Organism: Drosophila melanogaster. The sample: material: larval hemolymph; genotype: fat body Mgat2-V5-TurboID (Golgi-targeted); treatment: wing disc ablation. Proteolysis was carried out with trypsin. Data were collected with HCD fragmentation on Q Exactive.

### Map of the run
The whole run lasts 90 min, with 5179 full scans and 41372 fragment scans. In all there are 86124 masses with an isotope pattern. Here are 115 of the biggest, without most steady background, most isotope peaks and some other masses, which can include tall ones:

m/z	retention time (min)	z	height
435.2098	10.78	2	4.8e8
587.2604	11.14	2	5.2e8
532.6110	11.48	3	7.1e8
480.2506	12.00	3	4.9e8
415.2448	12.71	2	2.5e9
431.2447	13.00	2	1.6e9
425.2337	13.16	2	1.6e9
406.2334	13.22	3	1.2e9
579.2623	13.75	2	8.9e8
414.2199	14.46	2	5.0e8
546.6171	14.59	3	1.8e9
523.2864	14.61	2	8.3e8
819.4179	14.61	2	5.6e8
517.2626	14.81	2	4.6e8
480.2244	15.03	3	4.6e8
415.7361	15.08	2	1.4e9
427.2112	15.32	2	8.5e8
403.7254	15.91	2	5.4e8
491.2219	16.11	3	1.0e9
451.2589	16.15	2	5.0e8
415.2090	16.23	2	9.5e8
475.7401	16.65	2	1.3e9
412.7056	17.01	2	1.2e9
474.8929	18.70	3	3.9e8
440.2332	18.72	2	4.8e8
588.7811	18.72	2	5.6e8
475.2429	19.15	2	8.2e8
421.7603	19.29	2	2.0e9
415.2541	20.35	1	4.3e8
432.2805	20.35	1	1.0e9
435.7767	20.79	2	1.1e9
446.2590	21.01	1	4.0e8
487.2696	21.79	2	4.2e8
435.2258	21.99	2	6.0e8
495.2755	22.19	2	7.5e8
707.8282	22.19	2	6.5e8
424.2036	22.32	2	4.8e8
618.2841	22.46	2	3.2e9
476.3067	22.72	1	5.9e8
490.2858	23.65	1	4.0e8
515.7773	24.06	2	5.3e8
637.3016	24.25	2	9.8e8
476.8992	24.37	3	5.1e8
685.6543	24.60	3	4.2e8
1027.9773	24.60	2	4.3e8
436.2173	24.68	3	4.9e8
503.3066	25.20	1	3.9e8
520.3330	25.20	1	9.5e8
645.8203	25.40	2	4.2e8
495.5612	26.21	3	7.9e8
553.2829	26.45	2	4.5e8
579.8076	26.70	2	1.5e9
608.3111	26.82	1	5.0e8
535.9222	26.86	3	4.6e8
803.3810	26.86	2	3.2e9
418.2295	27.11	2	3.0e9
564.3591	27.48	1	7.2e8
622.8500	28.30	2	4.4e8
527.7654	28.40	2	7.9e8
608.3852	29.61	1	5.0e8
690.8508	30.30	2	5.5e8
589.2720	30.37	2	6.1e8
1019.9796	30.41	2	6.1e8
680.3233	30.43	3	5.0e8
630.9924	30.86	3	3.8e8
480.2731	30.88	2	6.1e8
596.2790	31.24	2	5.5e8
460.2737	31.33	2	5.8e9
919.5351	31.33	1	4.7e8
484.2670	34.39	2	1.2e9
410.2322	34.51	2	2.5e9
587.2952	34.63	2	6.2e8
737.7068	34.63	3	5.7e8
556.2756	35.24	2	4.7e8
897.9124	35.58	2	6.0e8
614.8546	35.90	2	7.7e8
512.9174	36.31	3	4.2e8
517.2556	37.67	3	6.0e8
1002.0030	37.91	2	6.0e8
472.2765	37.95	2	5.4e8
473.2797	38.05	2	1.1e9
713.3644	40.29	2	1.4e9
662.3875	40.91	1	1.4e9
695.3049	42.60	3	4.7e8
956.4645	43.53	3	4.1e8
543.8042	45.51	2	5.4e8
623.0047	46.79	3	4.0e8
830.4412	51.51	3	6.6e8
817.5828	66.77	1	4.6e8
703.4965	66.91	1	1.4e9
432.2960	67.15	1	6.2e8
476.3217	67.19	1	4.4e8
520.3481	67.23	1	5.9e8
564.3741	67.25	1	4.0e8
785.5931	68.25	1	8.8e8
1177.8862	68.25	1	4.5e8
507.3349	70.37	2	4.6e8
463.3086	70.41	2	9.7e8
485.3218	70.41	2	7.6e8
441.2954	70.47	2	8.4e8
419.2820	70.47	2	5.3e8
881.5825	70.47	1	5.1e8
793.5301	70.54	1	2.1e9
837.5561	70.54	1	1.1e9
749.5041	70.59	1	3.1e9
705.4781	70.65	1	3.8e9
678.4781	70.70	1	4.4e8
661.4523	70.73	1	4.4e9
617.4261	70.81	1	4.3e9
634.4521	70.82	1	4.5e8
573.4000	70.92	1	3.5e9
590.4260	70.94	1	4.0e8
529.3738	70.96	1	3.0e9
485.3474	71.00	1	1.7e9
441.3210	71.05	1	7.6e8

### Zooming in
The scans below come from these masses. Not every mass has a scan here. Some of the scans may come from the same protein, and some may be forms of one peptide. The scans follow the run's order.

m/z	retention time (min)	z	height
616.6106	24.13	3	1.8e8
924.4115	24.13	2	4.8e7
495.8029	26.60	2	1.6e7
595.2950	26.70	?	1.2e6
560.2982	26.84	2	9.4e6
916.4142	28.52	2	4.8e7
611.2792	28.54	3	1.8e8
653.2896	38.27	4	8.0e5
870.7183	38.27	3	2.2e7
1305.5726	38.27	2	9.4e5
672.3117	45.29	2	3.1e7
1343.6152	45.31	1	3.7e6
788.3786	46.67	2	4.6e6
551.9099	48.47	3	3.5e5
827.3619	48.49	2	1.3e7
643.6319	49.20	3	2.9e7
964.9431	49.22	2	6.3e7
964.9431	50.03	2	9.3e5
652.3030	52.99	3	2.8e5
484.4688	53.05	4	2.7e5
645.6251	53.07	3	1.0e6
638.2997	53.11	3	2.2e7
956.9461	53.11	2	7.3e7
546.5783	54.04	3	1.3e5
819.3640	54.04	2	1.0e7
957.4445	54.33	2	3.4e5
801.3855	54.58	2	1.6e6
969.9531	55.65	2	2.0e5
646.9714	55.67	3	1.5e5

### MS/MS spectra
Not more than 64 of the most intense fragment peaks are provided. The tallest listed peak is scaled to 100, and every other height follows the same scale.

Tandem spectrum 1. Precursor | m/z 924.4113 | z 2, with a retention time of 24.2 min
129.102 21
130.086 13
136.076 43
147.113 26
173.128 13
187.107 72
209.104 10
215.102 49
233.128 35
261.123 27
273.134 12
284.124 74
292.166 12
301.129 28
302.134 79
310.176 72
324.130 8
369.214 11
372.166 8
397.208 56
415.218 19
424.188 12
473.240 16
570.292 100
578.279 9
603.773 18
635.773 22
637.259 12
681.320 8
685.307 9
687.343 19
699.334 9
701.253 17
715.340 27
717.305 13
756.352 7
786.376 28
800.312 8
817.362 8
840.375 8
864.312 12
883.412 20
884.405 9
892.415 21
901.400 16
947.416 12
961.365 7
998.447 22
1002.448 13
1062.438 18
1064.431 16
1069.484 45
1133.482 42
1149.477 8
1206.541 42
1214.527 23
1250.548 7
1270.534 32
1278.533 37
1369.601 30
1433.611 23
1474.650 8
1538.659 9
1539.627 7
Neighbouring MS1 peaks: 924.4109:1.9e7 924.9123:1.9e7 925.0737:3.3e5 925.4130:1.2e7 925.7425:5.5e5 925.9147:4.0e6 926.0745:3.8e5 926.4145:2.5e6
Peak annotations: 147.11 is y1 +K | 310.18 is y2 +Y | 473.24 is y3 +Y | 570.29 is y4 +P | 699.33 is y5 +E | 947.42 is y7 +TM[+15.9949] | 1062.44 is y8 +D | 1133.48 is y9 +A | 1270.53 is y10 +H | 635.77 is y10^2 | 1433.61 is y11 +Y | 717.31 is y11^2 | 817.36 is y13^2 +SI | 215.10 is b2 +DV | 302.13 is b3 +S | 415.22 is b4 +I | 578.28 is b5 +Y | 715.34 is b6 +H | 786.38 is b7 +A | 901.40 is b8 +D | 1002.45 is b9 +T | 1149.48 is b10 +M[+15.9949] | 1278.53 is b11 +E | 129.10 is y1-H2O | 130.09 is y1-NH3 | 292.17 is y2-H2O | 681.32 is y5-H2O | 883.41 is y7-CH4SO | 998.45 is y8-CH4SO | 1069.48 is y9-CH4SO | 1206.54 is y10-CH4SO | 603.77 is y10-CH4SO^2 | 1369.60 is y11-CH4SO | 685.31 is y11-CH4SO^2 | 284.12 is b3-H2O | 397.21 is b4-H2O | 1214.53 is b11-CH4SO | 1474.65 is b13-CH4SO | 187.11 is a2 | 687.34 is a6 | 892.42 is precursor-CH4SO^2 | 209.10 is internal-HA | 233.13 is internal-PY-CO | 261.12 is internal-PY | 273.13 is internal-YH-CO | 301.13 is internal-YH | 324.13 is internal-HAD | 372.17 is internal-YHA | 424.19 is internal-PYY | 136.08 is Imm-Y
Plausible peptides: {"DVSIYHADTM[+15.9949]EPYYK": "high, 99%"}

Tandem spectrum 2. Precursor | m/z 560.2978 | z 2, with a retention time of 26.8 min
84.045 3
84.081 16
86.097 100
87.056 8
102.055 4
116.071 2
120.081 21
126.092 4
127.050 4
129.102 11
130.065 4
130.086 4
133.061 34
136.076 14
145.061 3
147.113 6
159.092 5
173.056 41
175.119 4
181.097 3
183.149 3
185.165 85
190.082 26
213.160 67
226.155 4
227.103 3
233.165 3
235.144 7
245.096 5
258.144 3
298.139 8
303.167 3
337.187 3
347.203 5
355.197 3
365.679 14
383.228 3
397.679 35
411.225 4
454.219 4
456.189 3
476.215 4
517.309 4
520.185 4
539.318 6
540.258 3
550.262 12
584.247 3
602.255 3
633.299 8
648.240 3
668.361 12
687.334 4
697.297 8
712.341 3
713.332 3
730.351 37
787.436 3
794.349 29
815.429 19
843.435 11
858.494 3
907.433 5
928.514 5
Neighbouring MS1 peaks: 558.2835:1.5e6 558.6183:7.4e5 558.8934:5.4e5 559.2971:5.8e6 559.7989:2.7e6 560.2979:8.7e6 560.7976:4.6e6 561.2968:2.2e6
Peak annotations: 147.11 is y1 +K | 550.26 is y4 +GW[+31.9898]Q | 697.30 is y5 +M[+15.9949] | 794.35 is y6 +P | 397.68 is y6^2 | 907.43 is y7 +L | 454.22 is y7^2 | 213.16 is b2 +LV | 129.10 is y1-H2O | 130.09 is y1-NH3 | 258.14 is y2-NH3 | 476.22 is y3-NH3 | 633.30 is y5-CH4SO | 730.35 is y6-CH4SO | 365.68 is y6-CH4SO^2 | 843.44 is y7-CH4SO | 185.17 is a2 | 245.10 is internal-PM[+15.9949] | 520.19 is internal-PM[+15.9949]GW[+31.9898] | 648.24 is internal-PM[+15.9949]GW[+31.9898]Q | 84.05 is Imm-Q-NH3 | 84.08 is Imm-K-NH3 | 86.10 is Imm-L/I | 159.09 is Imm-W
Plausible peptides: {"LVLPM[+15.9949]GW[+31.9898]QK": "fairly high, 90%"}

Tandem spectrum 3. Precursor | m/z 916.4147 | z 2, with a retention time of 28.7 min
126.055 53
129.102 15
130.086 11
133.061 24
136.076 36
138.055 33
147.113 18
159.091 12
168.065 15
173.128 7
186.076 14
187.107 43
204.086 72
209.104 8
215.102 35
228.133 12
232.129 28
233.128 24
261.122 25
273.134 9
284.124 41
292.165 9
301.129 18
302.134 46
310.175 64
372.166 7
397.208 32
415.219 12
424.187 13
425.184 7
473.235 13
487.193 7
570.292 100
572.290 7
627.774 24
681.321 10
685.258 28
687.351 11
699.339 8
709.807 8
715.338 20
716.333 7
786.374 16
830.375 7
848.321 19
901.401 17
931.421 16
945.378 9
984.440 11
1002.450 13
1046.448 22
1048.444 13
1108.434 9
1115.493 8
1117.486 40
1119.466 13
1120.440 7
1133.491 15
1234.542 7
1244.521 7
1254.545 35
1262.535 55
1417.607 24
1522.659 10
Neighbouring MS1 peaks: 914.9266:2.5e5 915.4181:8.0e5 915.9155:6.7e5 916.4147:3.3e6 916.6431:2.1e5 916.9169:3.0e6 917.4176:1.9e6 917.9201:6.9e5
Against scan 1, this peptide measures about 15.99 Da lighter. Shared peaks include that scan's b7, b8, b9, y1, y2, y3, y4 and y5. Moved by the same mass: scan 1's b10 to 1133.49, b11 to 1262.54, y7 to 931.42, y8 to 1046.45, y9 to 1117.49.
Peak annotations: 147.11 is y1 +K | 310.18 is y2 +Y | 473.24 is y3 +Y | 570.29 is y4 +P | 699.34 is y5 +E | 830.38 is y6 +M | 931.42 is y7 +T | 1046.45 is y8 +D | 1117.49 is y9 +A | 1254.55 is y10 +H | 627.77 is y10^2 | 1417.61 is y11 +Y | 215.10 is b2 +DV | 302.13 is b3 +S | 415.22 is b4 +I | 715.34 is b6 +YH | 786.37 is b7 +A | 901.40 is b8 +D | 1002.45 is b9 +T | 1133.49 is b10 +M | 1262.54 is b11 +E | 1522.66 is b13 +PY | 129.10 is y1-H2O | 130.09 is y1-NH3 | 292.17 is y2-H2O | 681.32 is y5-H2O | 284.12 is b3-H2O | 397.21 is b4-H2O | 984.44 is b9-H2O | 1244.52 is b11-H2O | 187.11 is a2 | 1234.54 is a11 | 209.10 is internal-HA | 233.13 is internal-PY-CO | 261.12 is internal-PY | 273.13 is internal-YH-CO | 301.13 is internal-YH | 372.17 is internal-YHA | 424.19 is internal-PYY | 487.19 is internal-YHAD | 136.08 is Imm-Y
Plausible peptides: {"DVSIYHADTMEPYYK": "high, 99%"}

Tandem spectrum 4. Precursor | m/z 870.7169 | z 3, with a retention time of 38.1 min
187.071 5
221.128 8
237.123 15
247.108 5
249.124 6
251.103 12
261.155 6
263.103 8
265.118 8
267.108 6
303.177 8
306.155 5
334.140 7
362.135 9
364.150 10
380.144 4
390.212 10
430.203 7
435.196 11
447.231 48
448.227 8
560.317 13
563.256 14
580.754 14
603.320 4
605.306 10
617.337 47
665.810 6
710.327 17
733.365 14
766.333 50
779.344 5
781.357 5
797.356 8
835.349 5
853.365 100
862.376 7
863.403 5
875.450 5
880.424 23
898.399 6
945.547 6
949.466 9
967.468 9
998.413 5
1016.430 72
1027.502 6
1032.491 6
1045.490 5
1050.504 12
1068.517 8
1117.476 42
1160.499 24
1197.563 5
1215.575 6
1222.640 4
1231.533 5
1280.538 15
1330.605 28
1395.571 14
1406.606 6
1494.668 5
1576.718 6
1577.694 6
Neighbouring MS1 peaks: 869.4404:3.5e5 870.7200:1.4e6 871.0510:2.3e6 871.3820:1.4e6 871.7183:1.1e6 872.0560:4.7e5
Peak annotations: 303.18 is y3 +GAR | 390.21 is y4 +S | 447.23 is y5 +G | 560.32 is y6 +I | 617.34 is y7 +G | 766.33 is y8 +C[+45.9877] | 853.37 is y9 +S | 1016.43 is y10 +Y | 1117.48 is y11 +T | 1280.54 is y12 +Y | 1395.57 is y13 +D | 605.31 is b6 | 733.37 is b7 +Q | 880.42 is b8 +F | 967.47 is b9 +S | 1068.52 is b10 +T | 1215.58 is b11 +F | 1330.61 is b12 +D | 665.81 is b12^2 | 430.20 is y5-NH3 | 835.35 is y9-H2O | 998.41 is y10-H2O | 863.40 is b8-NH3 | 949.47 is b9-H2O | 1050.50 is b10-H2O | 1197.56 is b11-H2O | 1576.72 is b14-H2O | 1577.69 is b14-NH3 | 221.13 is internal-TF-CO | 237.12 is internal-YT-CO | 247.11 is internal-YT-H2O | 249.12 is internal-TF | 251.10 is internal-YS | 263.10 is internal-FD | 265.12 is internal-YT | 267.11 is internal-HE | 306.16 is internal-PAH | 362.14 is internal-DYT-H2O | 364.15 is internal-TFD | 380.14 is internal-DYT | 435.20 is internal-PAHE | 563.26 is internal-PAHEQ | 710.33 is internal-PAHEQF
Plausible peptides: {"VAPAHEQFSTFDYTYSC[+45.9877]GIGSGAR": "fairly high, 90%"}

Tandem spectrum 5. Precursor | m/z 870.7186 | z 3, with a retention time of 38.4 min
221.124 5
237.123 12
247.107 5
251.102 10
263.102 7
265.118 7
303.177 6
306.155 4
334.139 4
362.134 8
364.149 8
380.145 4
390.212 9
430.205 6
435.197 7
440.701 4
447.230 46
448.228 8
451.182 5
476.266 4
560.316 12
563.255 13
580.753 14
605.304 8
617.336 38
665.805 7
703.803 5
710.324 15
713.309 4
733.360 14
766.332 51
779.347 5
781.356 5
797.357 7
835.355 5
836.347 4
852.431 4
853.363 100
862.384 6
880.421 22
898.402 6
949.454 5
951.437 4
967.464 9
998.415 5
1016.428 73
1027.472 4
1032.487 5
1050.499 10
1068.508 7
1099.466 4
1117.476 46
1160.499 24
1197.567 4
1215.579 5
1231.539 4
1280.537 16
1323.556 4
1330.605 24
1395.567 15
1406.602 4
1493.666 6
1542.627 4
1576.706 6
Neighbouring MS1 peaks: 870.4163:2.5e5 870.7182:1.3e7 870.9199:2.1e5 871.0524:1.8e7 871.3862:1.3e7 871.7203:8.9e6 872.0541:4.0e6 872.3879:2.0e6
The same precursor as scan 4 and at about the same time. The peaks in common include that scan's y6, y7, y8, y9, y10, y11, y12 and y13.
Peak annotations: 303.18 is y3 +GAR | 390.21 is y4 +S | 447.23 is y5 +G | 560.32 is y6 +I | 617.34 is y7 +G | 766.33 is y8 +C[+45.9877] | 853.36 is y9 +S | 1016.43 is y10 +Y | 1117.48 is y11 +T | 1280.54 is y12 +Y | 1395.57 is y13 +D | 1542.63 is y14 +F | 605.30 is b6 | 733.36 is b7 +Q | 967.46 is b9 +FS | 1068.51 is b10 +T | 1215.58 is b11 +F | 1330.61 is b12 +D | 665.81 is b12^2 | 1493.67 is b13 +Y | 430.21 is y5-NH3 | 835.36 is y9-H2O | 998.42 is y10-H2O | 1099.47 is y11-H2O | 949.45 is b9-H2O | 1050.50 is b10-H2O | 1197.57 is b11-H2O | 1576.71 is b14-H2O | 237.12 is internal-YT-CO | 247.11 is internal-YT-H2O | 251.10 is internal-YS | 263.10 is internal-FD | 265.12 is internal-YT | 306.16 is internal-PAH | 362.13 is internal-DYT-H2O | 364.15 is internal-TFD | 380.15 is internal-DYT | 435.20 is internal-PAHE | 451.18 is internal-STFD | 563.26 is internal-PAHEQ | 710.32 is internal-PAHEQF
Plausible peptides: {"VAPAHEQFSTFDYTYSC[+45.9877]GIGSGAR": "fairly high, 90%"}

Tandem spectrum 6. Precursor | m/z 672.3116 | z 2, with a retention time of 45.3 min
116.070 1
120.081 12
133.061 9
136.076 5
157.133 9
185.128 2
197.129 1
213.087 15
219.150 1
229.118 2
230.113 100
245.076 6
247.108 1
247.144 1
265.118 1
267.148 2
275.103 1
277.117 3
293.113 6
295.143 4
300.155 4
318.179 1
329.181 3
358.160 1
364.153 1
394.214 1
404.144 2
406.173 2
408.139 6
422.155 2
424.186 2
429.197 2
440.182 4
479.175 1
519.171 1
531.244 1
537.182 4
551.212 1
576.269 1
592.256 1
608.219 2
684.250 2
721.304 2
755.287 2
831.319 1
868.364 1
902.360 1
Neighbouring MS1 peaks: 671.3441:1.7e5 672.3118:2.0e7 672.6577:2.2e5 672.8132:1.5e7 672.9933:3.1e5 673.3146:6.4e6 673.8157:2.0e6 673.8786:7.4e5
Peak annotations: 133.06 is y1 +N | 230.11 is y2 +P | 329.18 is y3 +V | 185.13 is b2 +AI | 300.16 is b3 +D | 429.20 is b4 +E | 592.26 is b5 +Y | 721.30 is b6 +E | 868.36 is b7 +F | 213.09 is y2-NH3 | 157.13 is a2 | 197.13 is internal-VP | 219.15 is internal-FV-CO | 229.12 is internal-ID | 245.08 is internal-DE | 247.14 is internal-FV | 265.12 is internal-EY-CO | 267.15 is internal-FF-CO | 275.10 is internal-EY-H2O | 277.12 is internal-EF | 293.11 is internal-EY | 295.14 is internal-FF | 358.16 is internal-IDE | 394.21 is internal-FFV | 404.14 is internal-EYE-H2O | 406.17 is internal-EFF-H2O | 408.14 is internal-DEY | 422.16 is internal-EYE | 424.19 is internal-EFF | 440.18 is internal-YEF | 537.18 is internal-DEYE | 120.08 is Imm-F | 136.08 is Imm-Y
Plausible peptides: {"AIDEYEFFVPN": "high, 99%"}

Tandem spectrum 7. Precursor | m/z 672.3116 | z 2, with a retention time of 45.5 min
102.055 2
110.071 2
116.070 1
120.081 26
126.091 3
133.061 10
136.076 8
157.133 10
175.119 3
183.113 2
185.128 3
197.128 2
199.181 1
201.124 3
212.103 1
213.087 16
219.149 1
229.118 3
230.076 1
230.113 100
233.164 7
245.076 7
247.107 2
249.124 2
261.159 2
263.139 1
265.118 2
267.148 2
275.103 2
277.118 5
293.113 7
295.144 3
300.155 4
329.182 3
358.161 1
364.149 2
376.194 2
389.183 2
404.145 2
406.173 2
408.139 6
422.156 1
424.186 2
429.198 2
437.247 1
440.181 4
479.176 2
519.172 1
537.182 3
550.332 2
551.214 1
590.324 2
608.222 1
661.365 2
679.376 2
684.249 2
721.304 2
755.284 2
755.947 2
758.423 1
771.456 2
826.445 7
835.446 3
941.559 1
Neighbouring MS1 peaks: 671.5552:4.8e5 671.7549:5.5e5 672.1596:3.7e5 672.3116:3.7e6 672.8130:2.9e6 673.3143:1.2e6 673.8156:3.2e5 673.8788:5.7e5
Same precursor as scan 6 and at about the same time. The peaks in common include scan 6's b2, b3, b4, b6, y1, y2 and y3.
Peak annotations: 133.06 is y1 +N | 230.11 is y2 +P | 329.18 is y3 +V | 185.13 is b2 +AI | 300.16 is b3 +D | 429.20 is b4 +E | 721.30 is b6 +YE | 212.10 is y2-H2O | 213.09 is y2-NH3 | 157.13 is a2 | 197.13 is internal-VP | 201.12 is internal-ID-CO | 229.12 is internal-ID | 245.08 is internal-DE | 249.12 is internal-EF-CO | 265.12 is internal-EY-CO | 267.15 is internal-FF-CO | 275.10 is internal-EY-H2O | 277.12 is internal-EF | 293.11 is internal-EY | 295.14 is internal-FF | 358.16 is internal-IDE | 404.15 is internal-EYE-H2O | 406.17 is internal-EFF-H2O | 408.14 is internal-DEY | 422.16 is internal-EYE | 424.19 is internal-EFF | 440.18 is internal-YEF | 537.18 is internal-DEYE | 102.06 is Imm-E | 120.08 is Imm-F | 136.08 is Imm-Y
Plausible peptides: {"AIDEYEFFVPN": "high, 99%"}

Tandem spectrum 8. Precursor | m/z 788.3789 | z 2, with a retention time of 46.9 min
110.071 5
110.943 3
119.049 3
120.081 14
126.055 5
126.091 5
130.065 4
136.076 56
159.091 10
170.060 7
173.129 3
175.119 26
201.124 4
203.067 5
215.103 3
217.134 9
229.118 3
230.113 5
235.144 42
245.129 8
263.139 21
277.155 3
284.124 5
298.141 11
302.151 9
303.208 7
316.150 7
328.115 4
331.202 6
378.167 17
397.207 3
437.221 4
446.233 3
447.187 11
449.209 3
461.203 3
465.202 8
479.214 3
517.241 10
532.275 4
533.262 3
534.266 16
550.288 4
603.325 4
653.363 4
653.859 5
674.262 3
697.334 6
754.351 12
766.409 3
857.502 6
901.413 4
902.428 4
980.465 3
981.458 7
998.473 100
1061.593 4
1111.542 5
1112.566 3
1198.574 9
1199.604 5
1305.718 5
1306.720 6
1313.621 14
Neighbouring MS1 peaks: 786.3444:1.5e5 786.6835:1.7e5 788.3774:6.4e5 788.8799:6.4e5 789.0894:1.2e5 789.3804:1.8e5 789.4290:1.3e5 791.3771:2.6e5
Peak annotations: 175.12 is y1 +R | 437.22 is y3 +FD | 534.27 is y4 +P | 697.33 is y5 +Y | 754.35 is y6 +G | 901.41 is y7 +F | 998.47 is y8 +P | 1111.54 is y9 +L | 1198.57 is y10 +S | 1313.62 is y11 +D | 263.14 is b2 +YV | 378.17 is b3 +D | 465.20 is b4 +S | 517.24 is y4-NH3 | 980.47 is y8-H2O | 981.46 is y8-NH3 | 245.13 is b2-H2O | 447.19 is b4-H2O | 235.14 is a2 | 173.13 is internal-SL-CO | 201.12 is internal-SL | 203.07 is internal-DS | 215.10 is internal-VD | 298.14 is internal-DSL-H2O | 302.15 is internal-PFG | 316.15 is internal-DSL | 120.08 is Imm-F | 136.08 is Imm-Y
Plausible peptides: {"YVDSLPFGYPFDR": "high, 99%"}

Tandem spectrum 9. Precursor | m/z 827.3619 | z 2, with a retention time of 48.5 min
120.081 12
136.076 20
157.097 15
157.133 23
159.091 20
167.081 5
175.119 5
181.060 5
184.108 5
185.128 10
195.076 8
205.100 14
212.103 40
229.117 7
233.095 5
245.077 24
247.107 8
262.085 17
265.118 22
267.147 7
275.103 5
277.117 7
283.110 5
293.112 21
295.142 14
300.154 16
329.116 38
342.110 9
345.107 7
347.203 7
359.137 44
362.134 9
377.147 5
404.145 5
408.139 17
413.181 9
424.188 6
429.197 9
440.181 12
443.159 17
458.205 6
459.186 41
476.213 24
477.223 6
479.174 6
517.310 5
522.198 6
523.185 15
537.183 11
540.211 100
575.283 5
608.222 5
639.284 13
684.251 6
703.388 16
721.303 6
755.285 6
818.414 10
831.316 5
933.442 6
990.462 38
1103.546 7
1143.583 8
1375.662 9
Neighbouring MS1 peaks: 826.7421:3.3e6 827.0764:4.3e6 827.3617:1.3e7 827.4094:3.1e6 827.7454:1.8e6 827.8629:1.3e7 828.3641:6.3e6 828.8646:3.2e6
Relative to scan 6, the neutral mass is about 310.10 Da heavier. Recurring here: that scan's b2, b3, b4 and b6. Shifted by that mass: scan 6's y1 to 443.16 (y3 here), y2 to 540.21 (y4 here), y3 to 639.28 (y5 here).
Peak annotations: 329.12 is y2 +M[+15.9949]Y | 443.16 is y3 +N | 540.21 is y4 +P | 639.28 is y5 +V | 185.13 is b2 +AI | 300.15 is b3 +D | 429.20 is b4 +E | 721.30 is b6 +YE | 265.12 is y2-CH4SO | 476.21 is y4-CH4SO | 522.20 is y4-H2O | 523.19 is y4-NH3 | 575.28 is y5-CH4SO | 157.13 is a2 | 359.14 is internal-PNM[+15.9949] | 408.14 is internal-DEY | 424.19 is internal-EFF | 440.18 is internal-YEF | 458.21 is internal-VPNM[+15.9949] | 537.18 is internal-DEYE | 120.08 is Imm-F | 136.08 is Imm-Y
Plausible peptides: {"AIDEYEFFVPNM[+15.9949]Y": "high, 99%"}

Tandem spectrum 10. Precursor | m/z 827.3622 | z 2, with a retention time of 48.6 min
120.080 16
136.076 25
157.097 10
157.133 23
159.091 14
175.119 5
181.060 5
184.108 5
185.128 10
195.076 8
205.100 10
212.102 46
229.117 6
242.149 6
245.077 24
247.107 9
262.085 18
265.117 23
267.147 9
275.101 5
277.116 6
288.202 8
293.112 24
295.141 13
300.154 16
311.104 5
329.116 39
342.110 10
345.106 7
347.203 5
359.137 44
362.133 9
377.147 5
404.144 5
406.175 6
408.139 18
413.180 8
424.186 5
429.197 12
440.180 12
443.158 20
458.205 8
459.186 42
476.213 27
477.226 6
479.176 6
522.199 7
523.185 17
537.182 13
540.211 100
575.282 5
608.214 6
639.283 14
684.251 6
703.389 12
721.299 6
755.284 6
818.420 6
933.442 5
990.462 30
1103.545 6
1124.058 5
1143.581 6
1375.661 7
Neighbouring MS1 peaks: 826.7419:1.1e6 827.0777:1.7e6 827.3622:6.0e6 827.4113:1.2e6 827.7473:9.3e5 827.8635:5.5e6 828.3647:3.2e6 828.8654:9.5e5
The same precursor as scan 9 and at about the same time. Recurring here: that scan's b2, b3, b4, b6, y2, y3, y4 and y5.
Peak annotations: 329.12 is y2 +M[+15.9949]Y | 443.16 is y3 +N | 540.21 is y4 +P | 639.28 is y5 +V | 185.13 is b2 +AI | 300.15 is b3 +D | 429.20 is b4 +E | 721.30 is b6 +YE | 265.12 is y2-CH4SO | 311.10 is y2-H2O | 476.21 is y4-CH4SO | 522.20 is y4-H2O | 523.19 is y4-NH3 | 575.28 is y5-CH4SO | 157.13 is a2 | 359.14 is internal-PNM[+15.9949] | 406.18 is internal-EFF-H2O | 408.14 is internal-DEY | 424.19 is internal-EFF | 440.18 is internal-YEF | 458.21 is internal-VPNM[+15.9949] | 537.18 is internal-DEYE | 120.08 is Imm-F | 136.08 is Imm-Y
Plausible peptides: {"AIDEYEFFVPNM[+15.9949]Y": "high, 99%"}

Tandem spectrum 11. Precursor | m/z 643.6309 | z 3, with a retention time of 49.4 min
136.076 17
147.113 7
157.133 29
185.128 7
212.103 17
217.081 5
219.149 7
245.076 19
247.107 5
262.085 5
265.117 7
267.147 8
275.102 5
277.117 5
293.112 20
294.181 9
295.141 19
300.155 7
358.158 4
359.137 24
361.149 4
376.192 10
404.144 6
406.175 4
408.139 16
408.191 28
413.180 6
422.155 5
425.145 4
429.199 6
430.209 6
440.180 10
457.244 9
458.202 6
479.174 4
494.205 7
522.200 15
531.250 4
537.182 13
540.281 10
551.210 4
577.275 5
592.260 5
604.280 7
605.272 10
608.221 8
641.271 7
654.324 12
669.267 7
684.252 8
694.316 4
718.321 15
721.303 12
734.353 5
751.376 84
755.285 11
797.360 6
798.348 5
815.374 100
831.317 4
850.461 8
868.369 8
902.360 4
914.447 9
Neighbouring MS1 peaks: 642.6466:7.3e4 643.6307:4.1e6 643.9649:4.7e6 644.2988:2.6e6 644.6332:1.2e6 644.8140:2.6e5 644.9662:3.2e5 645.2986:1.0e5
Against scan 10, the neutral mass is about 275.16 Da heavier. The peaks in common include that scan's b2, b3, b4 and b6. Moved by the same mass: that scan's y2 to 604.28 (y4 here), y3 to 718.32 (y5 here), y4 to 815.37 (y6 here), y5 to 914.45 (y7 here).
Peak annotations: 147.11 is y1 +K | 294.18 is y2 +F | 457.24 is y3 +Y | 604.28 is y4 +M[+15.9949] | 718.32 is y5 +N | 815.37 is y6 +P | 408.19 is y6^2 | 914.45 is y7 +V | 185.13 is b2 +AI | 300.16 is b3 +D | 429.20 is b4 +E | 592.26 is b5 +Y | 721.30 is b6 +E | 868.37 is b7 +F | 540.28 is y4-CH4SO | 654.32 is y5-CH4SO | 751.38 is y6-CH4SO | 798.35 is y6-NH3 | 376.19 is y6-CH4SO^2 | 157.13 is a2 | 358.16 is internal-IDE | 359.14 is internal-PNM[+15.9949] | 404.14 is internal-EYE-H2O | 408.14 is internal-DEY | 422.16 is internal-EYE | 425.15 is internal-NM[+15.9949]Y | 440.18 is internal-YEF | 522.20 is internal-PNM[+15.9949]Y | 537.18 is internal-DEYE | 669.27 is internal-PNM[+15.9949]YF | 136.08 is Imm-Y
Plausible peptides: {"AIDEYEFFVPNM[+15.9949]YFK": "high, 99%"}

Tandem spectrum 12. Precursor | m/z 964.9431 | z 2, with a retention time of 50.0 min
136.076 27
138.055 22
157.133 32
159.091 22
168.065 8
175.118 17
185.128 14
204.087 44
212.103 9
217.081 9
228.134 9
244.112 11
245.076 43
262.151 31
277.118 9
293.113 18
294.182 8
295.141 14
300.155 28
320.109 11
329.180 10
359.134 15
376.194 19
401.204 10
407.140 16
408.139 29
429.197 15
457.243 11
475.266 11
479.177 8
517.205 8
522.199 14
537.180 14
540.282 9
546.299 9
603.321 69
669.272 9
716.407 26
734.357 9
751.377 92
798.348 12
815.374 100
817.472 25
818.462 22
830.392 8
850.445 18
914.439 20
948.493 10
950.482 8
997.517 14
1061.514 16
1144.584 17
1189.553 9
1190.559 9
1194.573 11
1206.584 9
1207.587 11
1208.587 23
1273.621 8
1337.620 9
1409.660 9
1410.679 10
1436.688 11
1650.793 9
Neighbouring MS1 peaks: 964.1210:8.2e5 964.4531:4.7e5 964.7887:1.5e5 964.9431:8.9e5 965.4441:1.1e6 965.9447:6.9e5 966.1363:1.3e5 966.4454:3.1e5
The same neutral mass as scan 11, at another charge. Recurring here: scan 11's b2, b3, b4, y2, y3, y6 and y7.
Peak annotations: 294.18 is y2 +FK | 457.24 is y3 +Y | 815.37 is y6 +PNM[+15.9949] | 914.44 is y7 +V | 1061.51 is y8 +F | 1208.59 is y9 +F | 1337.62 is y10 +E | 185.13 is b2 +AI | 300.16 is b3 +D | 429.20 is b4 +E | 540.28 is y4-CH4SO | 751.38 is y6-CH4SO | 798.35 is y6-NH3 | 850.45 is y7-CH4SO | 997.52 is y8-CH4SO | 1144.58 is y9-CH4SO | 1273.62 is y10-CH4SO | 1436.69 is y11-CH4SO | 157.13 is a2 | 401.20 is a4 | 408.14 is internal-DEY | 522.20 is internal-PNM[+15.9949]Y | 537.18 is internal-DEYE | 669.27 is internal-PNM[+15.9949]YF | 136.08 is Imm-Y
Plausible peptides: {"AIDEYEFFVPNM[+15.9949]YFK": "high, 99%"}

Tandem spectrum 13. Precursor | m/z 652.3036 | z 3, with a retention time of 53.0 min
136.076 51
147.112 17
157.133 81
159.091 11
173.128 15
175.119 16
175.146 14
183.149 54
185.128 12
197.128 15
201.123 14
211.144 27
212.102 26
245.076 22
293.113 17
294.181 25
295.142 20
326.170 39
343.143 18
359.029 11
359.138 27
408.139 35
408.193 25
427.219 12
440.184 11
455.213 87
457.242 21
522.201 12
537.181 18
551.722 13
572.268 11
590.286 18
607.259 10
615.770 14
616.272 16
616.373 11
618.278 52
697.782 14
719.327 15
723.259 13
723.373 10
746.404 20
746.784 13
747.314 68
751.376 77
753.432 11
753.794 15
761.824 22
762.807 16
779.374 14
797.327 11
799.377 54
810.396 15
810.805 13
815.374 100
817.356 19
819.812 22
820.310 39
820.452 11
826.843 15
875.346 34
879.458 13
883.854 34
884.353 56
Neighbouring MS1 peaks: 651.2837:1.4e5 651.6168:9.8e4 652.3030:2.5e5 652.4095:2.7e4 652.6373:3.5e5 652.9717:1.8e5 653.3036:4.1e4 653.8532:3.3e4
Against scan 12, the neutral mass is about 26.02 Da heavier. The peaks in common include scan 12's y2, y3 and y6. Moved by the same mass: that scan's b2 to 211.14, b3 to 326.17, b4 to 455.21.
Peak annotations: 147.11 is y1 +K | 294.18 is y2 +F | 457.24 is y3 +Y | 815.37 is y6 +PNM[+15.9949] | 408.19 is y6^2 | 211.14 is b2 +[+26.0157]-AI | 326.17 is b3 +D | 455.21 is b4 +E | 618.28 is b5 +Y | 747.31 is b6 +E | 751.38 is y6-CH4SO | 183.15 is a2 | 427.22 is a4 | 719.33 is a6 | 359.14 is internal-PNM[+15.9949] | 408.14 is internal-DEY | 440.18 is internal-YEF | 522.20 is internal-PNM[+15.9949]Y | 537.18 is internal-DEYE | 136.08 is Imm-Y
Plausible peptides: {"[+26.0157]-AIDEYEFFVPNM[+15.9949]YFK": "fairly high, 90%"}

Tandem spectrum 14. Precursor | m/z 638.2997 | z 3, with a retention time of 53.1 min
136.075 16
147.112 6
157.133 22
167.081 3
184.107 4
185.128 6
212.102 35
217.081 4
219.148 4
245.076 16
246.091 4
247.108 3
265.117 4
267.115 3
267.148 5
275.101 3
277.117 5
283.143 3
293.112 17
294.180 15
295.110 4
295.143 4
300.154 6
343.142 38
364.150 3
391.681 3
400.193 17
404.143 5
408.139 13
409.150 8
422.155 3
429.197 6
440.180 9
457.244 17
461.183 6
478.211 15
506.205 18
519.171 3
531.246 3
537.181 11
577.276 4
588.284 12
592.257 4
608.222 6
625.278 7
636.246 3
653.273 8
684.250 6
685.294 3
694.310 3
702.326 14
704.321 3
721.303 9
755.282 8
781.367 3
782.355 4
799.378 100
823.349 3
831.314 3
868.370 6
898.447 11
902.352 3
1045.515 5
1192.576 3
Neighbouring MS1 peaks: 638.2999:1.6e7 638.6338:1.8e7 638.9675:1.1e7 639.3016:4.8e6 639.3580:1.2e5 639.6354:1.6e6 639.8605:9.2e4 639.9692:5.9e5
Against scan 11, the neutral mass is about 15.99 Da lighter. Recurring here: scan 11's b3, b4, b5, b6, b7, y1, y2 and y3. Moved by the same mass, divided by the ion's charge: scan 11's y4 to 588.28, y5 to 702.33, y6 to 799.38, y6^2 to 400.19, y7 to 898.45.
Peak annotations: 147.11 is y1 +K | 294.18 is y2 +F | 457.24 is y3 +Y | 588.28 is y4 +M | 702.33 is y5 +N | 799.38 is y6 +P | 400.19 is y6^2 | 898.45 is y7 +V | 1045.52 is y8 +F | 1192.58 is y9 +F | 185.13 is b2 +AI | 300.15 is b3 +D | 429.20 is b4 +E | 592.26 is b5 +Y | 721.30 is b6 +E | 868.37 is b7 +F | 685.29 is y5-NH3 | 782.36 is y6-NH3 | 391.68 is y6-NH3^2 | 157.13 is a2 | 184.11 is internal-PN-CO | 212.10 is internal-PN | 217.08 is internal-DE-CO | 245.08 is internal-DE | 246.09 is internal-NM | 265.12 is internal-EY-CO | 267.12 is internal-MY-CO | 267.15 is internal-FF-CO | 275.10 is internal-EY-H2O | 277.12 is internal-EF | 293.11 is internal-EY | 295.11 is internal-MY | 295.14 is internal-FF | 343.14 is internal-PNM | 404.14 is internal-EYE-H2O | 408.14 is internal-DEY | 409.15 is internal-NMY | 422.16 is internal-EYE | 440.18 is internal-YEF | 506.21 is internal-PNMY | 537.18 is internal-DEYE | 653.27 is internal-PNMYF | 136.08 is Imm-Y
Plausible peptides: {"AIDEYEFFVPNMYFK": "high, 99%"}

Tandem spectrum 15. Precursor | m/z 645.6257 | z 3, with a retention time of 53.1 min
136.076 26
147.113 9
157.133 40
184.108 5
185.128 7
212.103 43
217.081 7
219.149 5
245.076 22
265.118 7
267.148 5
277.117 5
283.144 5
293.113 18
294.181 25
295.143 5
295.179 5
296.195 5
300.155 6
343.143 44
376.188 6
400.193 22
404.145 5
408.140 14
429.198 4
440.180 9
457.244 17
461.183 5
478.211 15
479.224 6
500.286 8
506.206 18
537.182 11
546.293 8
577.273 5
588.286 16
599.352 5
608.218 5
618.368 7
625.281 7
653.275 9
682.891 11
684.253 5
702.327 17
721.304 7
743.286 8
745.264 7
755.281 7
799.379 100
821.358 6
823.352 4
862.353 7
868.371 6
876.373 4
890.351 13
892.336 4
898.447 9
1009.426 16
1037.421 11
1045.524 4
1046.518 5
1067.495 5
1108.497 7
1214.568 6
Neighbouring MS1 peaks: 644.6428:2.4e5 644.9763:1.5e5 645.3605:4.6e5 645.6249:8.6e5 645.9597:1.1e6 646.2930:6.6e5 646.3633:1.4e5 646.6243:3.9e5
Relative to scan 14, this peptide measures about 21.98 Da heavier. Recurring here: that scan's y2, y3, y4, y5, y6, y6^2, y7 and y8. Shifted by that mass: that scan's b6 to 743.29, b7 to 890.35.
Peak annotations: 147.11 is y1 +K | 294.18 is y2 +F | 457.24 is y3 +Y | 588.29 is y4 +M | 702.33 is y5 +N | 799.38 is y6 +P | 400.19 is y6^2 | 898.45 is y7 +V | 1045.52 is y8 +F | 185.13 is b2 +AI | 300.16 is b3 +D | 429.20 is b4 +E | 743.29 is b6 +YE[+21.9819] | 890.35 is b7 +F | 1037.42 is b8 +F | 157.13 is a2 | 862.35 is a7 | 1009.43 is a8 | 184.11 is internal-PN-CO | 212.10 is internal-PN | 217.08 is internal-DE-CO | 245.08 is internal-DE | 265.12 is internal-EY-CO | 267.15 is internal-FF-CO | 293.11 is internal-EY | 295.14 is internal-FF | 343.14 is internal-PNM | 408.14 is internal-DEY | 506.21 is internal-PNMY | 653.28 is internal-PNMYF | 136.08 is Imm-Y | 1046.52 is y8 iso1
Plausible peptides: {"AIDEYEFFVPNMYFK, carrying a sodium ion in place of a proton (+21.982 Da) at an undetermined site": "fairly high, 90%"}

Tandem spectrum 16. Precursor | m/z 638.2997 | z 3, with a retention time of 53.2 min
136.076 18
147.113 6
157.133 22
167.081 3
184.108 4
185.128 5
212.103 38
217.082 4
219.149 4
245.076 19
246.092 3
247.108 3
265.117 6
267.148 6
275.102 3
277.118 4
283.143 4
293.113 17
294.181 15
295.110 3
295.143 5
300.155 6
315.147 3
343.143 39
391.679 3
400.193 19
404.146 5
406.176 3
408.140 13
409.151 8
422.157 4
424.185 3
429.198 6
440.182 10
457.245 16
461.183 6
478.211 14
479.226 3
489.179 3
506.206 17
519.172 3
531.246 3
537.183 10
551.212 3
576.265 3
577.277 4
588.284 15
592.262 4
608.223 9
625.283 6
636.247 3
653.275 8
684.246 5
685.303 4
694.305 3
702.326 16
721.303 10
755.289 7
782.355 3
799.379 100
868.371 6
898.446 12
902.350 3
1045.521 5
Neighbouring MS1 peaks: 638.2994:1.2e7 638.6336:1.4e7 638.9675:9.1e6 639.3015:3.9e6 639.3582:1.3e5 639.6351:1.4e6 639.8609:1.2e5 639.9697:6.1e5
Same precursor as scan 14 and at about the same time. Recurring here: scan 14's y2, y3, y4, y5, y6, y6^2, y7 and y8.
Peak annotations: 147.11 is y1 +K | 294.18 is y2 +F | 457.25 is y3 +Y | 588.28 is y4 +M | 702.33 is y5 +N | 799.38 is y6 +P | 400.19 is y6^2 | 898.45 is y7 +V | 1045.52 is y8 +F | 185.13 is b2 +AI | 300.16 is b3 +D | 429.20 is b4 +E | 592.26 is b5 +Y | 721.30 is b6 +E | 868.37 is b7 +F | 685.30 is y5-NH3 | 782.36 is y6-NH3 | 391.68 is y6-NH3^2 | 157.13 is a2 | 184.11 is internal-PN-CO | 212.10 is internal-PN | 217.08 is internal-DE-CO | 245.08 is internal-DE | 246.09 is internal-NM | 265.12 is internal-EY-CO | 267.15 is internal-FF-CO | 275.10 is internal-EY-H2O | 277.12 is internal-EF | 293.11 is internal-EY | 295.11 is internal-MY | 295.14 is internal-FF | 343.14 is internal-PNM | 404.15 is internal-EYE-H2O | 406.18 is internal-EFF-H2O | 408.14 is internal-DEY | 409.15 is internal-NMY | 422.16 is internal-EYE | 424.19 is internal-EFF | 440.18 is internal-YEF | 506.21 is internal-PNMY | 537.18 is internal-DEYE | 653.28 is internal-PNMYF | 136.08 is Imm-Y
Plausible peptides: {"AIDEYEFFVPNMYFK": "high, 99%"}

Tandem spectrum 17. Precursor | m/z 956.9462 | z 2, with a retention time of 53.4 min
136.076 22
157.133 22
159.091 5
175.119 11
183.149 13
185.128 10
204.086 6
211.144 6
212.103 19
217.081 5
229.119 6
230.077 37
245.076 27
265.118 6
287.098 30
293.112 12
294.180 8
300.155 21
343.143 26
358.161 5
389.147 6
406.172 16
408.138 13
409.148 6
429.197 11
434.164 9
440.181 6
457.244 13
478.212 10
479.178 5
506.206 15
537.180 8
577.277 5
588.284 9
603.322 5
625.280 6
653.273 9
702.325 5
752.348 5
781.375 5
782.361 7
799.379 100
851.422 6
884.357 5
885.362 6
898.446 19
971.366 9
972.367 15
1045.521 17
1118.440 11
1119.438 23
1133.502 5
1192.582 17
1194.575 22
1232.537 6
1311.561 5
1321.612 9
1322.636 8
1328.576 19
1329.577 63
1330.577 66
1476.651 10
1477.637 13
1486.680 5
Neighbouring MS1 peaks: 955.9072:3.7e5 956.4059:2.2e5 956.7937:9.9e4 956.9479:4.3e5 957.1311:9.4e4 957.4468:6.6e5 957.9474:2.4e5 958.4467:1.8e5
The same neutral mass as scan 14, in a different charge state and at about the same time. Recurring here: that scan's y2, y3, y4, y5, y6, y7, y8 and y9.
Peak annotations: 294.18 is y2 +FK | 457.24 is y3 +Y | 588.28 is y4 +M | 702.33 is y5 +N | 799.38 is y6 +P | 898.45 is y7 +V | 1045.52 is y8 +F | 1192.58 is y9 +F | 1321.61 is y10 +E | 185.13 is b2 +AI | 300.16 is b3 +D | 429.20 is b4 +E | 157.13 is a2 | 343.14 is internal-PNM | 358.16 is internal-IDE | 408.14 is internal-DEY | 440.18 is internal-YEF | 506.21 is internal-PNMY | 537.18 is internal-DEYE | 653.27 is internal-PNMYF | 136.08 is Imm-Y
Plausible peptides: {"AIDEYEFFVPNMYFK": "high, 99%"}

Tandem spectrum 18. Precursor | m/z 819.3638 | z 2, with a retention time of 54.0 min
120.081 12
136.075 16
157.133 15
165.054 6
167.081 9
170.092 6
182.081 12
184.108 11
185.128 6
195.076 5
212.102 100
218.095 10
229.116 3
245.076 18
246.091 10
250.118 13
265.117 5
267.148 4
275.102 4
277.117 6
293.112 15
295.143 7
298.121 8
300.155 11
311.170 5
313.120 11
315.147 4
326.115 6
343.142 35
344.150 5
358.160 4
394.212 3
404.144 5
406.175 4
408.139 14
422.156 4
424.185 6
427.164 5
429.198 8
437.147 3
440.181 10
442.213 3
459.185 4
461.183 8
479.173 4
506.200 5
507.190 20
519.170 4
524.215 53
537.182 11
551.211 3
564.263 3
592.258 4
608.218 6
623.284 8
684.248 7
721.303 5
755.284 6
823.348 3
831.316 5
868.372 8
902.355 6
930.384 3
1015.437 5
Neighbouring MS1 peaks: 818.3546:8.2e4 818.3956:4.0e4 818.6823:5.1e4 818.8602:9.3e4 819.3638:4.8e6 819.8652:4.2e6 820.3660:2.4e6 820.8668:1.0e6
Compared with scan 9, the neutral mass is about 16.00 Da lighter. Shared peaks include scan 9's b2, b3, b4 and b6. Moved by the same mass: that scan's y2 to 313.12, y3 to 427.16, y4 to 524.22, y5 to 623.28.
Peak annotations: 182.08 is y1 +Y | 313.12 is y2 +M | 427.16 is y3 +N | 524.22 is y4 +P | 623.28 is y5 +V | 185.13 is b2 +AI | 300.16 is b3 +D | 429.20 is b4 +E | 592.26 is b5 +Y | 721.30 is b6 +E | 868.37 is b7 +F | 1015.44 is b8 +F | 507.19 is y4-NH3 | 157.13 is a2 | 564.26 is a5 | 311.17 is internal-VPN | 343.14 is internal-PNM | 358.16 is internal-IDE | 394.21 is internal-FFV | 404.14 is internal-EYE-H2O | 406.18 is internal-EFF-H2O | 408.14 is internal-DEY | 422.16 is internal-EYE | 424.19 is internal-EFF | 440.18 is internal-YEF | 442.21 is internal-VPNM | 537.18 is internal-DEYE | 120.08 is Imm-F | 136.08 is Imm-Y
Plausible peptides: {"AIDEYEFFVPNMY": "high, 99%"}

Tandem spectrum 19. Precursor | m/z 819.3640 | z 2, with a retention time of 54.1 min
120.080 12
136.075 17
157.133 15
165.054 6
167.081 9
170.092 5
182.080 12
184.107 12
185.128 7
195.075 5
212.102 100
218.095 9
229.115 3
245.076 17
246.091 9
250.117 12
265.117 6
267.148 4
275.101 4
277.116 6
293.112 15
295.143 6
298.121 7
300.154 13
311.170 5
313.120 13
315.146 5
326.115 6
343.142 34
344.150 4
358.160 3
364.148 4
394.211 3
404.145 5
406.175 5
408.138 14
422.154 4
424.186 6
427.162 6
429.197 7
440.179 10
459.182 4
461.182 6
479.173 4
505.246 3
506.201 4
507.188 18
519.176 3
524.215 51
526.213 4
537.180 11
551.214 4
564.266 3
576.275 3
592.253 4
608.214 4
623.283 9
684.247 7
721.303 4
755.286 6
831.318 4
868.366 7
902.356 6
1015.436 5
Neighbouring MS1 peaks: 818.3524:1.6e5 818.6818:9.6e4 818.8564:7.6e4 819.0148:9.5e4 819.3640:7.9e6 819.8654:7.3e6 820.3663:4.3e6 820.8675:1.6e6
Same precursor as scan 18 and at about the same time. Recurring here: that scan's b6, b7, b8, y1, y2, y3, y4 and y5.
Peak annotations: 182.08 is y1 +Y | 313.12 is y2 +M | 427.16 is y3 +N | 524.22 is y4 +P | 623.28 is y5 +V | 185.13 is b2 +AI | 300.15 is b3 +D | 429.20 is b4 +E | 592.25 is b5 +Y | 721.30 is b6 +E | 868.37 is b7 +F | 1015.44 is b8 +F | 506.20 is y4-H2O | 507.19 is y4-NH3 | 157.13 is a2 | 564.27 is a5 | 311.17 is internal-VPN | 343.14 is internal-PNM | 358.16 is internal-IDE | 394.21 is internal-FFV | 404.15 is internal-EYE-H2O | 406.18 is internal-EFF-H2O | 408.14 is internal-DEY | 422.15 is internal-EYE | 424.19 is internal-EFF | 440.18 is internal-YEF | 537.18 is internal-DEYE | 120.08 is Imm-F | 136.08 is Imm-Y
Plausible peptides: {"AIDEYEFFVPNMY": "high, 99%"}

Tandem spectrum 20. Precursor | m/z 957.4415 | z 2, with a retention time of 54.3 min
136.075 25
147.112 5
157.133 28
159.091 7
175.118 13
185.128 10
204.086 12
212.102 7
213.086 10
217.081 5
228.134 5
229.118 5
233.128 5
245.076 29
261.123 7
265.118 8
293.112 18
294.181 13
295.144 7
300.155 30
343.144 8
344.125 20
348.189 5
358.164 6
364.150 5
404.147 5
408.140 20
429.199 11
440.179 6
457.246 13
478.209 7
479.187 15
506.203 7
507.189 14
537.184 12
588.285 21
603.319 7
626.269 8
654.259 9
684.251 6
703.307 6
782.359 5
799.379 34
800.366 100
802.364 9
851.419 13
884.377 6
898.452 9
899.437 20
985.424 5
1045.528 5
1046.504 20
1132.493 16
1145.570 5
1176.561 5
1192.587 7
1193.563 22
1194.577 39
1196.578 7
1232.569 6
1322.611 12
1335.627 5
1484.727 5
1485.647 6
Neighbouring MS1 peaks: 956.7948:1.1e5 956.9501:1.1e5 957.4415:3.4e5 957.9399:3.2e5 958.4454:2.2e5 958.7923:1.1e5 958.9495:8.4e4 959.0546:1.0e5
Relative to scan 17, this peptide measures about 0.99 Da heavier. The peaks in common include that scan's b2, b3, b4, y2, y3 and y4. Moved by the same mass: that scan's y5 to 703.31, y6 to 800.37, y7 to 899.44, y8 to 1046.50, y9 to 1193.56.
Peak annotations: 147.11 is y1 +K | 294.18 is y2 +F | 457.25 is y3 +Y | 588.29 is y4 +M | 703.31 is y5 +N[+0.9840] | 800.37 is y6 +P | 899.44 is y7 +V | 1046.50 is y8 +F | 1193.56 is y9 +F | 1322.61 is y10 +E | 1485.65 is y11 +Y | 185.13 is b2 +AI | 300.16 is b3 +D | 429.20 is b4 +E | 1176.56 is y9-NH3 | 157.13 is a2 | 213.09 is internal-PN[+0.9840] | 217.08 is internal-DE-CO | 229.12 is internal-ID | 245.08 is internal-DE | 265.12 is internal-EY-CO | 293.11 is internal-EY | 295.14 is internal-FF | 344.13 is internal-PN[+0.9840]M | 408.14 is internal-DEY | 440.18 is internal-YEF | 507.19 is internal-PN[+0.9840]MY | 537.18 is internal-DEYE | 654.26 is internal-PN[+0.9840]MYF | 136.08 is Imm-Y
Plausible peptides: {"AIDEYEFFVPN[+0.9840]MYFK": "high, 99%"}

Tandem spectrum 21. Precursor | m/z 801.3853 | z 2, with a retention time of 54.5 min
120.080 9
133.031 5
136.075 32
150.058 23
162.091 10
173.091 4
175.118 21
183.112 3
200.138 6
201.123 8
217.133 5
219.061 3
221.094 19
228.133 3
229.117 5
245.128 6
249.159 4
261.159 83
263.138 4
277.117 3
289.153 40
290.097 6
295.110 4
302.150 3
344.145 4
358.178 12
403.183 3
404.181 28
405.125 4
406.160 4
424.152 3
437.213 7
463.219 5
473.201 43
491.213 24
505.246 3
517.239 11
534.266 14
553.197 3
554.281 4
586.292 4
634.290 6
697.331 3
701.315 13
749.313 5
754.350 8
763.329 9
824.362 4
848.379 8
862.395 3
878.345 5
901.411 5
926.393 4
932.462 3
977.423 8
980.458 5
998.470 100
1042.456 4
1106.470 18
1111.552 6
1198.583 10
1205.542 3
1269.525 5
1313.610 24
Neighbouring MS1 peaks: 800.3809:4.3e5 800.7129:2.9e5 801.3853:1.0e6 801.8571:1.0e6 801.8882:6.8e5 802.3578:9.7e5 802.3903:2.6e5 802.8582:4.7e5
Relative to scan 8, the neutral mass is about 26.01 Da heavier. The peaks in common include that scan's y4, y5, y6, y7, y8, y9, y10 and y11. Moved by the same mass: that scan's b2 to 289.15, b3 to 404.18, b4 to 491.21.
Peak annotations: 175.12 is y1 +R | 437.21 is y3 +FD | 534.27 is y4 +P | 697.33 is y5 +Y | 754.35 is y6 +G | 901.41 is y7 +F | 998.47 is y8 +P | 1111.55 is y9 +L | 1198.58 is y10 +S | 1313.61 is y11 +D | 289.15 is b2 +[+26.0157]-YV | 404.18 is b3 +D | 491.21 is b4 +S | 517.24 is y4-NH3 | 980.46 is y8-H2O | 473.20 is b4-H2O | 162.09 is a1 | 261.16 is a2 | 463.22 is a4 | 183.11 is internal-SL-H2O | 201.12 is internal-SL | 217.13 is internal-PF-CO | 245.13 is internal-PF | 302.15 is internal-PFG | 120.08 is Imm-F | 136.08 is Imm-Y
Plausible peptides: {"[+26.0157]-YVDSLPFGYPFDR": "fairly high, 85%", "none of these": "very low, 15%"}

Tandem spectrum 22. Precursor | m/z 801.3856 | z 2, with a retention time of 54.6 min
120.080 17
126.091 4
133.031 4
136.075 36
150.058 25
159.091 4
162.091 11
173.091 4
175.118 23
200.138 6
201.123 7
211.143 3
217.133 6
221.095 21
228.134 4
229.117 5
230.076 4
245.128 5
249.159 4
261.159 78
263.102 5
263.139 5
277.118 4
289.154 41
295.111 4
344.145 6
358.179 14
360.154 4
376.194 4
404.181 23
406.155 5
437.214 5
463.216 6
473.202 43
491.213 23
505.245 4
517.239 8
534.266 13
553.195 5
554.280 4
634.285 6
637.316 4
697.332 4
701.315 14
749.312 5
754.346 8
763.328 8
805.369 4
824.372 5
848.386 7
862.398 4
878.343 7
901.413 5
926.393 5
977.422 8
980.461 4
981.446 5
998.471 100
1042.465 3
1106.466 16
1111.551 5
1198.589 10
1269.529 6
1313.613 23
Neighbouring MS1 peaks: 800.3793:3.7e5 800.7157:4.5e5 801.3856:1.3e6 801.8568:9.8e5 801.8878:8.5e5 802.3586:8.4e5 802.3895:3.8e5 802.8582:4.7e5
The same precursor as scan 21 and at about the same time. Shared peaks include scan 21's y4, y5, y6, y7, y8, y9, y10 and y11.
Peak annotations: 175.12 is y1 +R | 437.21 is y3 +FD | 534.27 is y4 +P | 697.33 is y5 +Y | 754.35 is y6 +G | 901.41 is y7 +F | 998.47 is y8 +P | 1111.55 is y9 +L | 1198.59 is y10 +S | 1313.61 is y11 +D | 289.15 is b2 +[+26.0157]-YV | 404.18 is b3 +D | 491.21 is b4 +S | 517.24 is y4-NH3 | 980.46 is y8-H2O | 981.45 is y8-NH3 | 473.20 is b4-H2O | 162.09 is a1 | 261.16 is a2 | 463.22 is a4 | 201.12 is internal-SL | 211.14 is internal-LP | 217.13 is internal-PF-CO | 245.13 is internal-PF | 263.10 is internal-FD | 360.15 is internal-PFD | 120.08 is Imm-F | 136.08 is Imm-Y
Plausible peptides: {"[+26.0157]-YVDSLPFGYPFDR": "fairly high, 85%", "none of these": "very low, 15%"}

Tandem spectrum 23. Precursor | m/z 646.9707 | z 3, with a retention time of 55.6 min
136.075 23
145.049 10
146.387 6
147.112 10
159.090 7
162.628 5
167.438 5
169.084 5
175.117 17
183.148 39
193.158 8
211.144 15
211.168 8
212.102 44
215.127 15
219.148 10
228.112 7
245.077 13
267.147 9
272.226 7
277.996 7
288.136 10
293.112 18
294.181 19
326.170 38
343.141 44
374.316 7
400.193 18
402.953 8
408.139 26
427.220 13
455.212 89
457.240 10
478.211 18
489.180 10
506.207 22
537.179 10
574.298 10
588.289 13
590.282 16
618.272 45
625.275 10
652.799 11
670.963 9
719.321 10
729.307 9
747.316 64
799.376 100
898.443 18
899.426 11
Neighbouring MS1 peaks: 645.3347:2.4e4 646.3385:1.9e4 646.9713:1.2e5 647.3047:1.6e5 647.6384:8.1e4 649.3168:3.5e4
Compared with scan 13, this peptide measures about 16.00 Da lighter. Shared peaks include that scan's b2, b3, b4, b5, b6, y1, y2 and y3. Moved by the same mass, divided by the ion's charge: that scan's y6 to 799.38, y6^2 to 400.19.
Peak annotations: 147.11 is y1 +K | 294.18 is y2 +F | 457.24 is y3 +Y | 588.29 is y4 +M | 799.38 is y6 +PN | 400.19 is y6^2 | 898.44 is y7 +V | 211.14 is b2 +[+26.0157]-AI | 326.17 is b3 +D | 455.21 is b4 +E | 618.27 is b5 +Y | 747.32 is b6 +E | 652.80 is y10-NH3^2 | 729.31 is b6-H2O | 183.15 is a2 | 427.22 is a4 | 590.28 is a5 | 719.32 is a6 | 212.10 is internal-PN | 245.08 is internal-DE | 293.11 is internal-EY | 343.14 is internal-PNM | 408.14 is internal-DEY | 506.21 is internal-PNMY | 537.18 is internal-DEYE | 136.08 is Imm-Y
Plausible peptides: {"[+26.0157]-AIDEYEFFVPNMYFK": "fairly high, 90%"}

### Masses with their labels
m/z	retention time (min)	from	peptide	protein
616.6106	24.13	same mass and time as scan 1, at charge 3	DVSIYHADTM[+15.9949]EPYYK	Lsp1beta
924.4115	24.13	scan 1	DVSIYHADTM[+15.9949]EPYYK	Lsp1beta
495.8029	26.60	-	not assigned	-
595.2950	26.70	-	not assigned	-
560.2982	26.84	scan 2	LVLPM[+15.9949]GW[+31.9898]QK	Lsp1beta
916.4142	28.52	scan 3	DVSIYHADTMEPYYK	Lsp1beta
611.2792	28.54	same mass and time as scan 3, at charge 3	DVSIYHADTMEPYYK	Lsp1beta
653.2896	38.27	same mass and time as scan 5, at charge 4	VAPAHEQFSTFDYTYSC[+45.9877]GIGSGAR	Lsp1beta
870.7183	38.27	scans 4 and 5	VAPAHEQFSTFDYTYSC[+45.9877]GIGSGAR	Lsp1beta
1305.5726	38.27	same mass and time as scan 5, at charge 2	VAPAHEQFSTFDYTYSC[+45.9877]GIGSGAR	Lsp1beta
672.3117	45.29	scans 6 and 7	AIDEYEFFVPN	Lsp1beta
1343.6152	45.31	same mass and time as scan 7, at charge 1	AIDEYEFFVPN	Lsp1beta
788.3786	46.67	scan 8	YVDSLPFGYPFDR	Lsp1beta
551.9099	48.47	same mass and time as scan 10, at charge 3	AIDEYEFFVPNM[+15.9949]Y	Lsp1beta
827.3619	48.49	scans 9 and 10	AIDEYEFFVPNM[+15.9949]Y	Lsp1beta
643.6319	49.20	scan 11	AIDEYEFFVPNM[+15.9949]YFK	Lsp1beta
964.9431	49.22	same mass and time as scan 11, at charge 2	AIDEYEFFVPNM[+15.9949]YFK	Lsp1beta
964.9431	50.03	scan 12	AIDEYEFFVPNM[+15.9949]YFK	Lsp1beta
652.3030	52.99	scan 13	[+26.0157]-AIDEYEFFVPNM[+15.9949]YFK	Lsp1beta
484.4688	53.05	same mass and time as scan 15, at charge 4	AIDEYEFFVPNMYFK, carrying a sodium ion in place of a proton (+21.982 Da) at an undetermined site	Lsp1beta
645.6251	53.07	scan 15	AIDEYEFFVPNMYFK with a sodium ion in place of a proton (+21.982 Da) (unlocalised)	Lsp1beta
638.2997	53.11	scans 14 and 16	AIDEYEFFVPNMYFK	Lsp1beta
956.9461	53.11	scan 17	AIDEYEFFVPNMYFK	Lsp1beta
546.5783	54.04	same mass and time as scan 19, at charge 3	AIDEYEFFVPNMY	Lsp1beta
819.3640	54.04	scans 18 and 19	AIDEYEFFVPNMY	Lsp1beta
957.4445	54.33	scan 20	AIDEYEFFVPN[+0.9840]MYFK	Lsp1beta
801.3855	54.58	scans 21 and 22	[+26.0157]-YVDSLPFGYPFDR	Lsp1beta
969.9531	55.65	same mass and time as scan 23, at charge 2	[+26.0157]-AIDEYEFFVPNMYFK	Lsp1beta
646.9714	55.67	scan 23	[+26.0157]-AIDEYEFFVPNMYFK	Lsp1beta

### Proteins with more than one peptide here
- Scans 1, 2, 3, 4, 5, 6, 7, 8, 9, 10, 11, 12, 13, 14, 15, 16, 17, 18, 19, 20, 21, 22 and 23: 7 peptides of Larval serum protein 1 beta chain (Lsp1beta, P11996). These scans cover residues 676-684 and 698-764 of its 789 residues.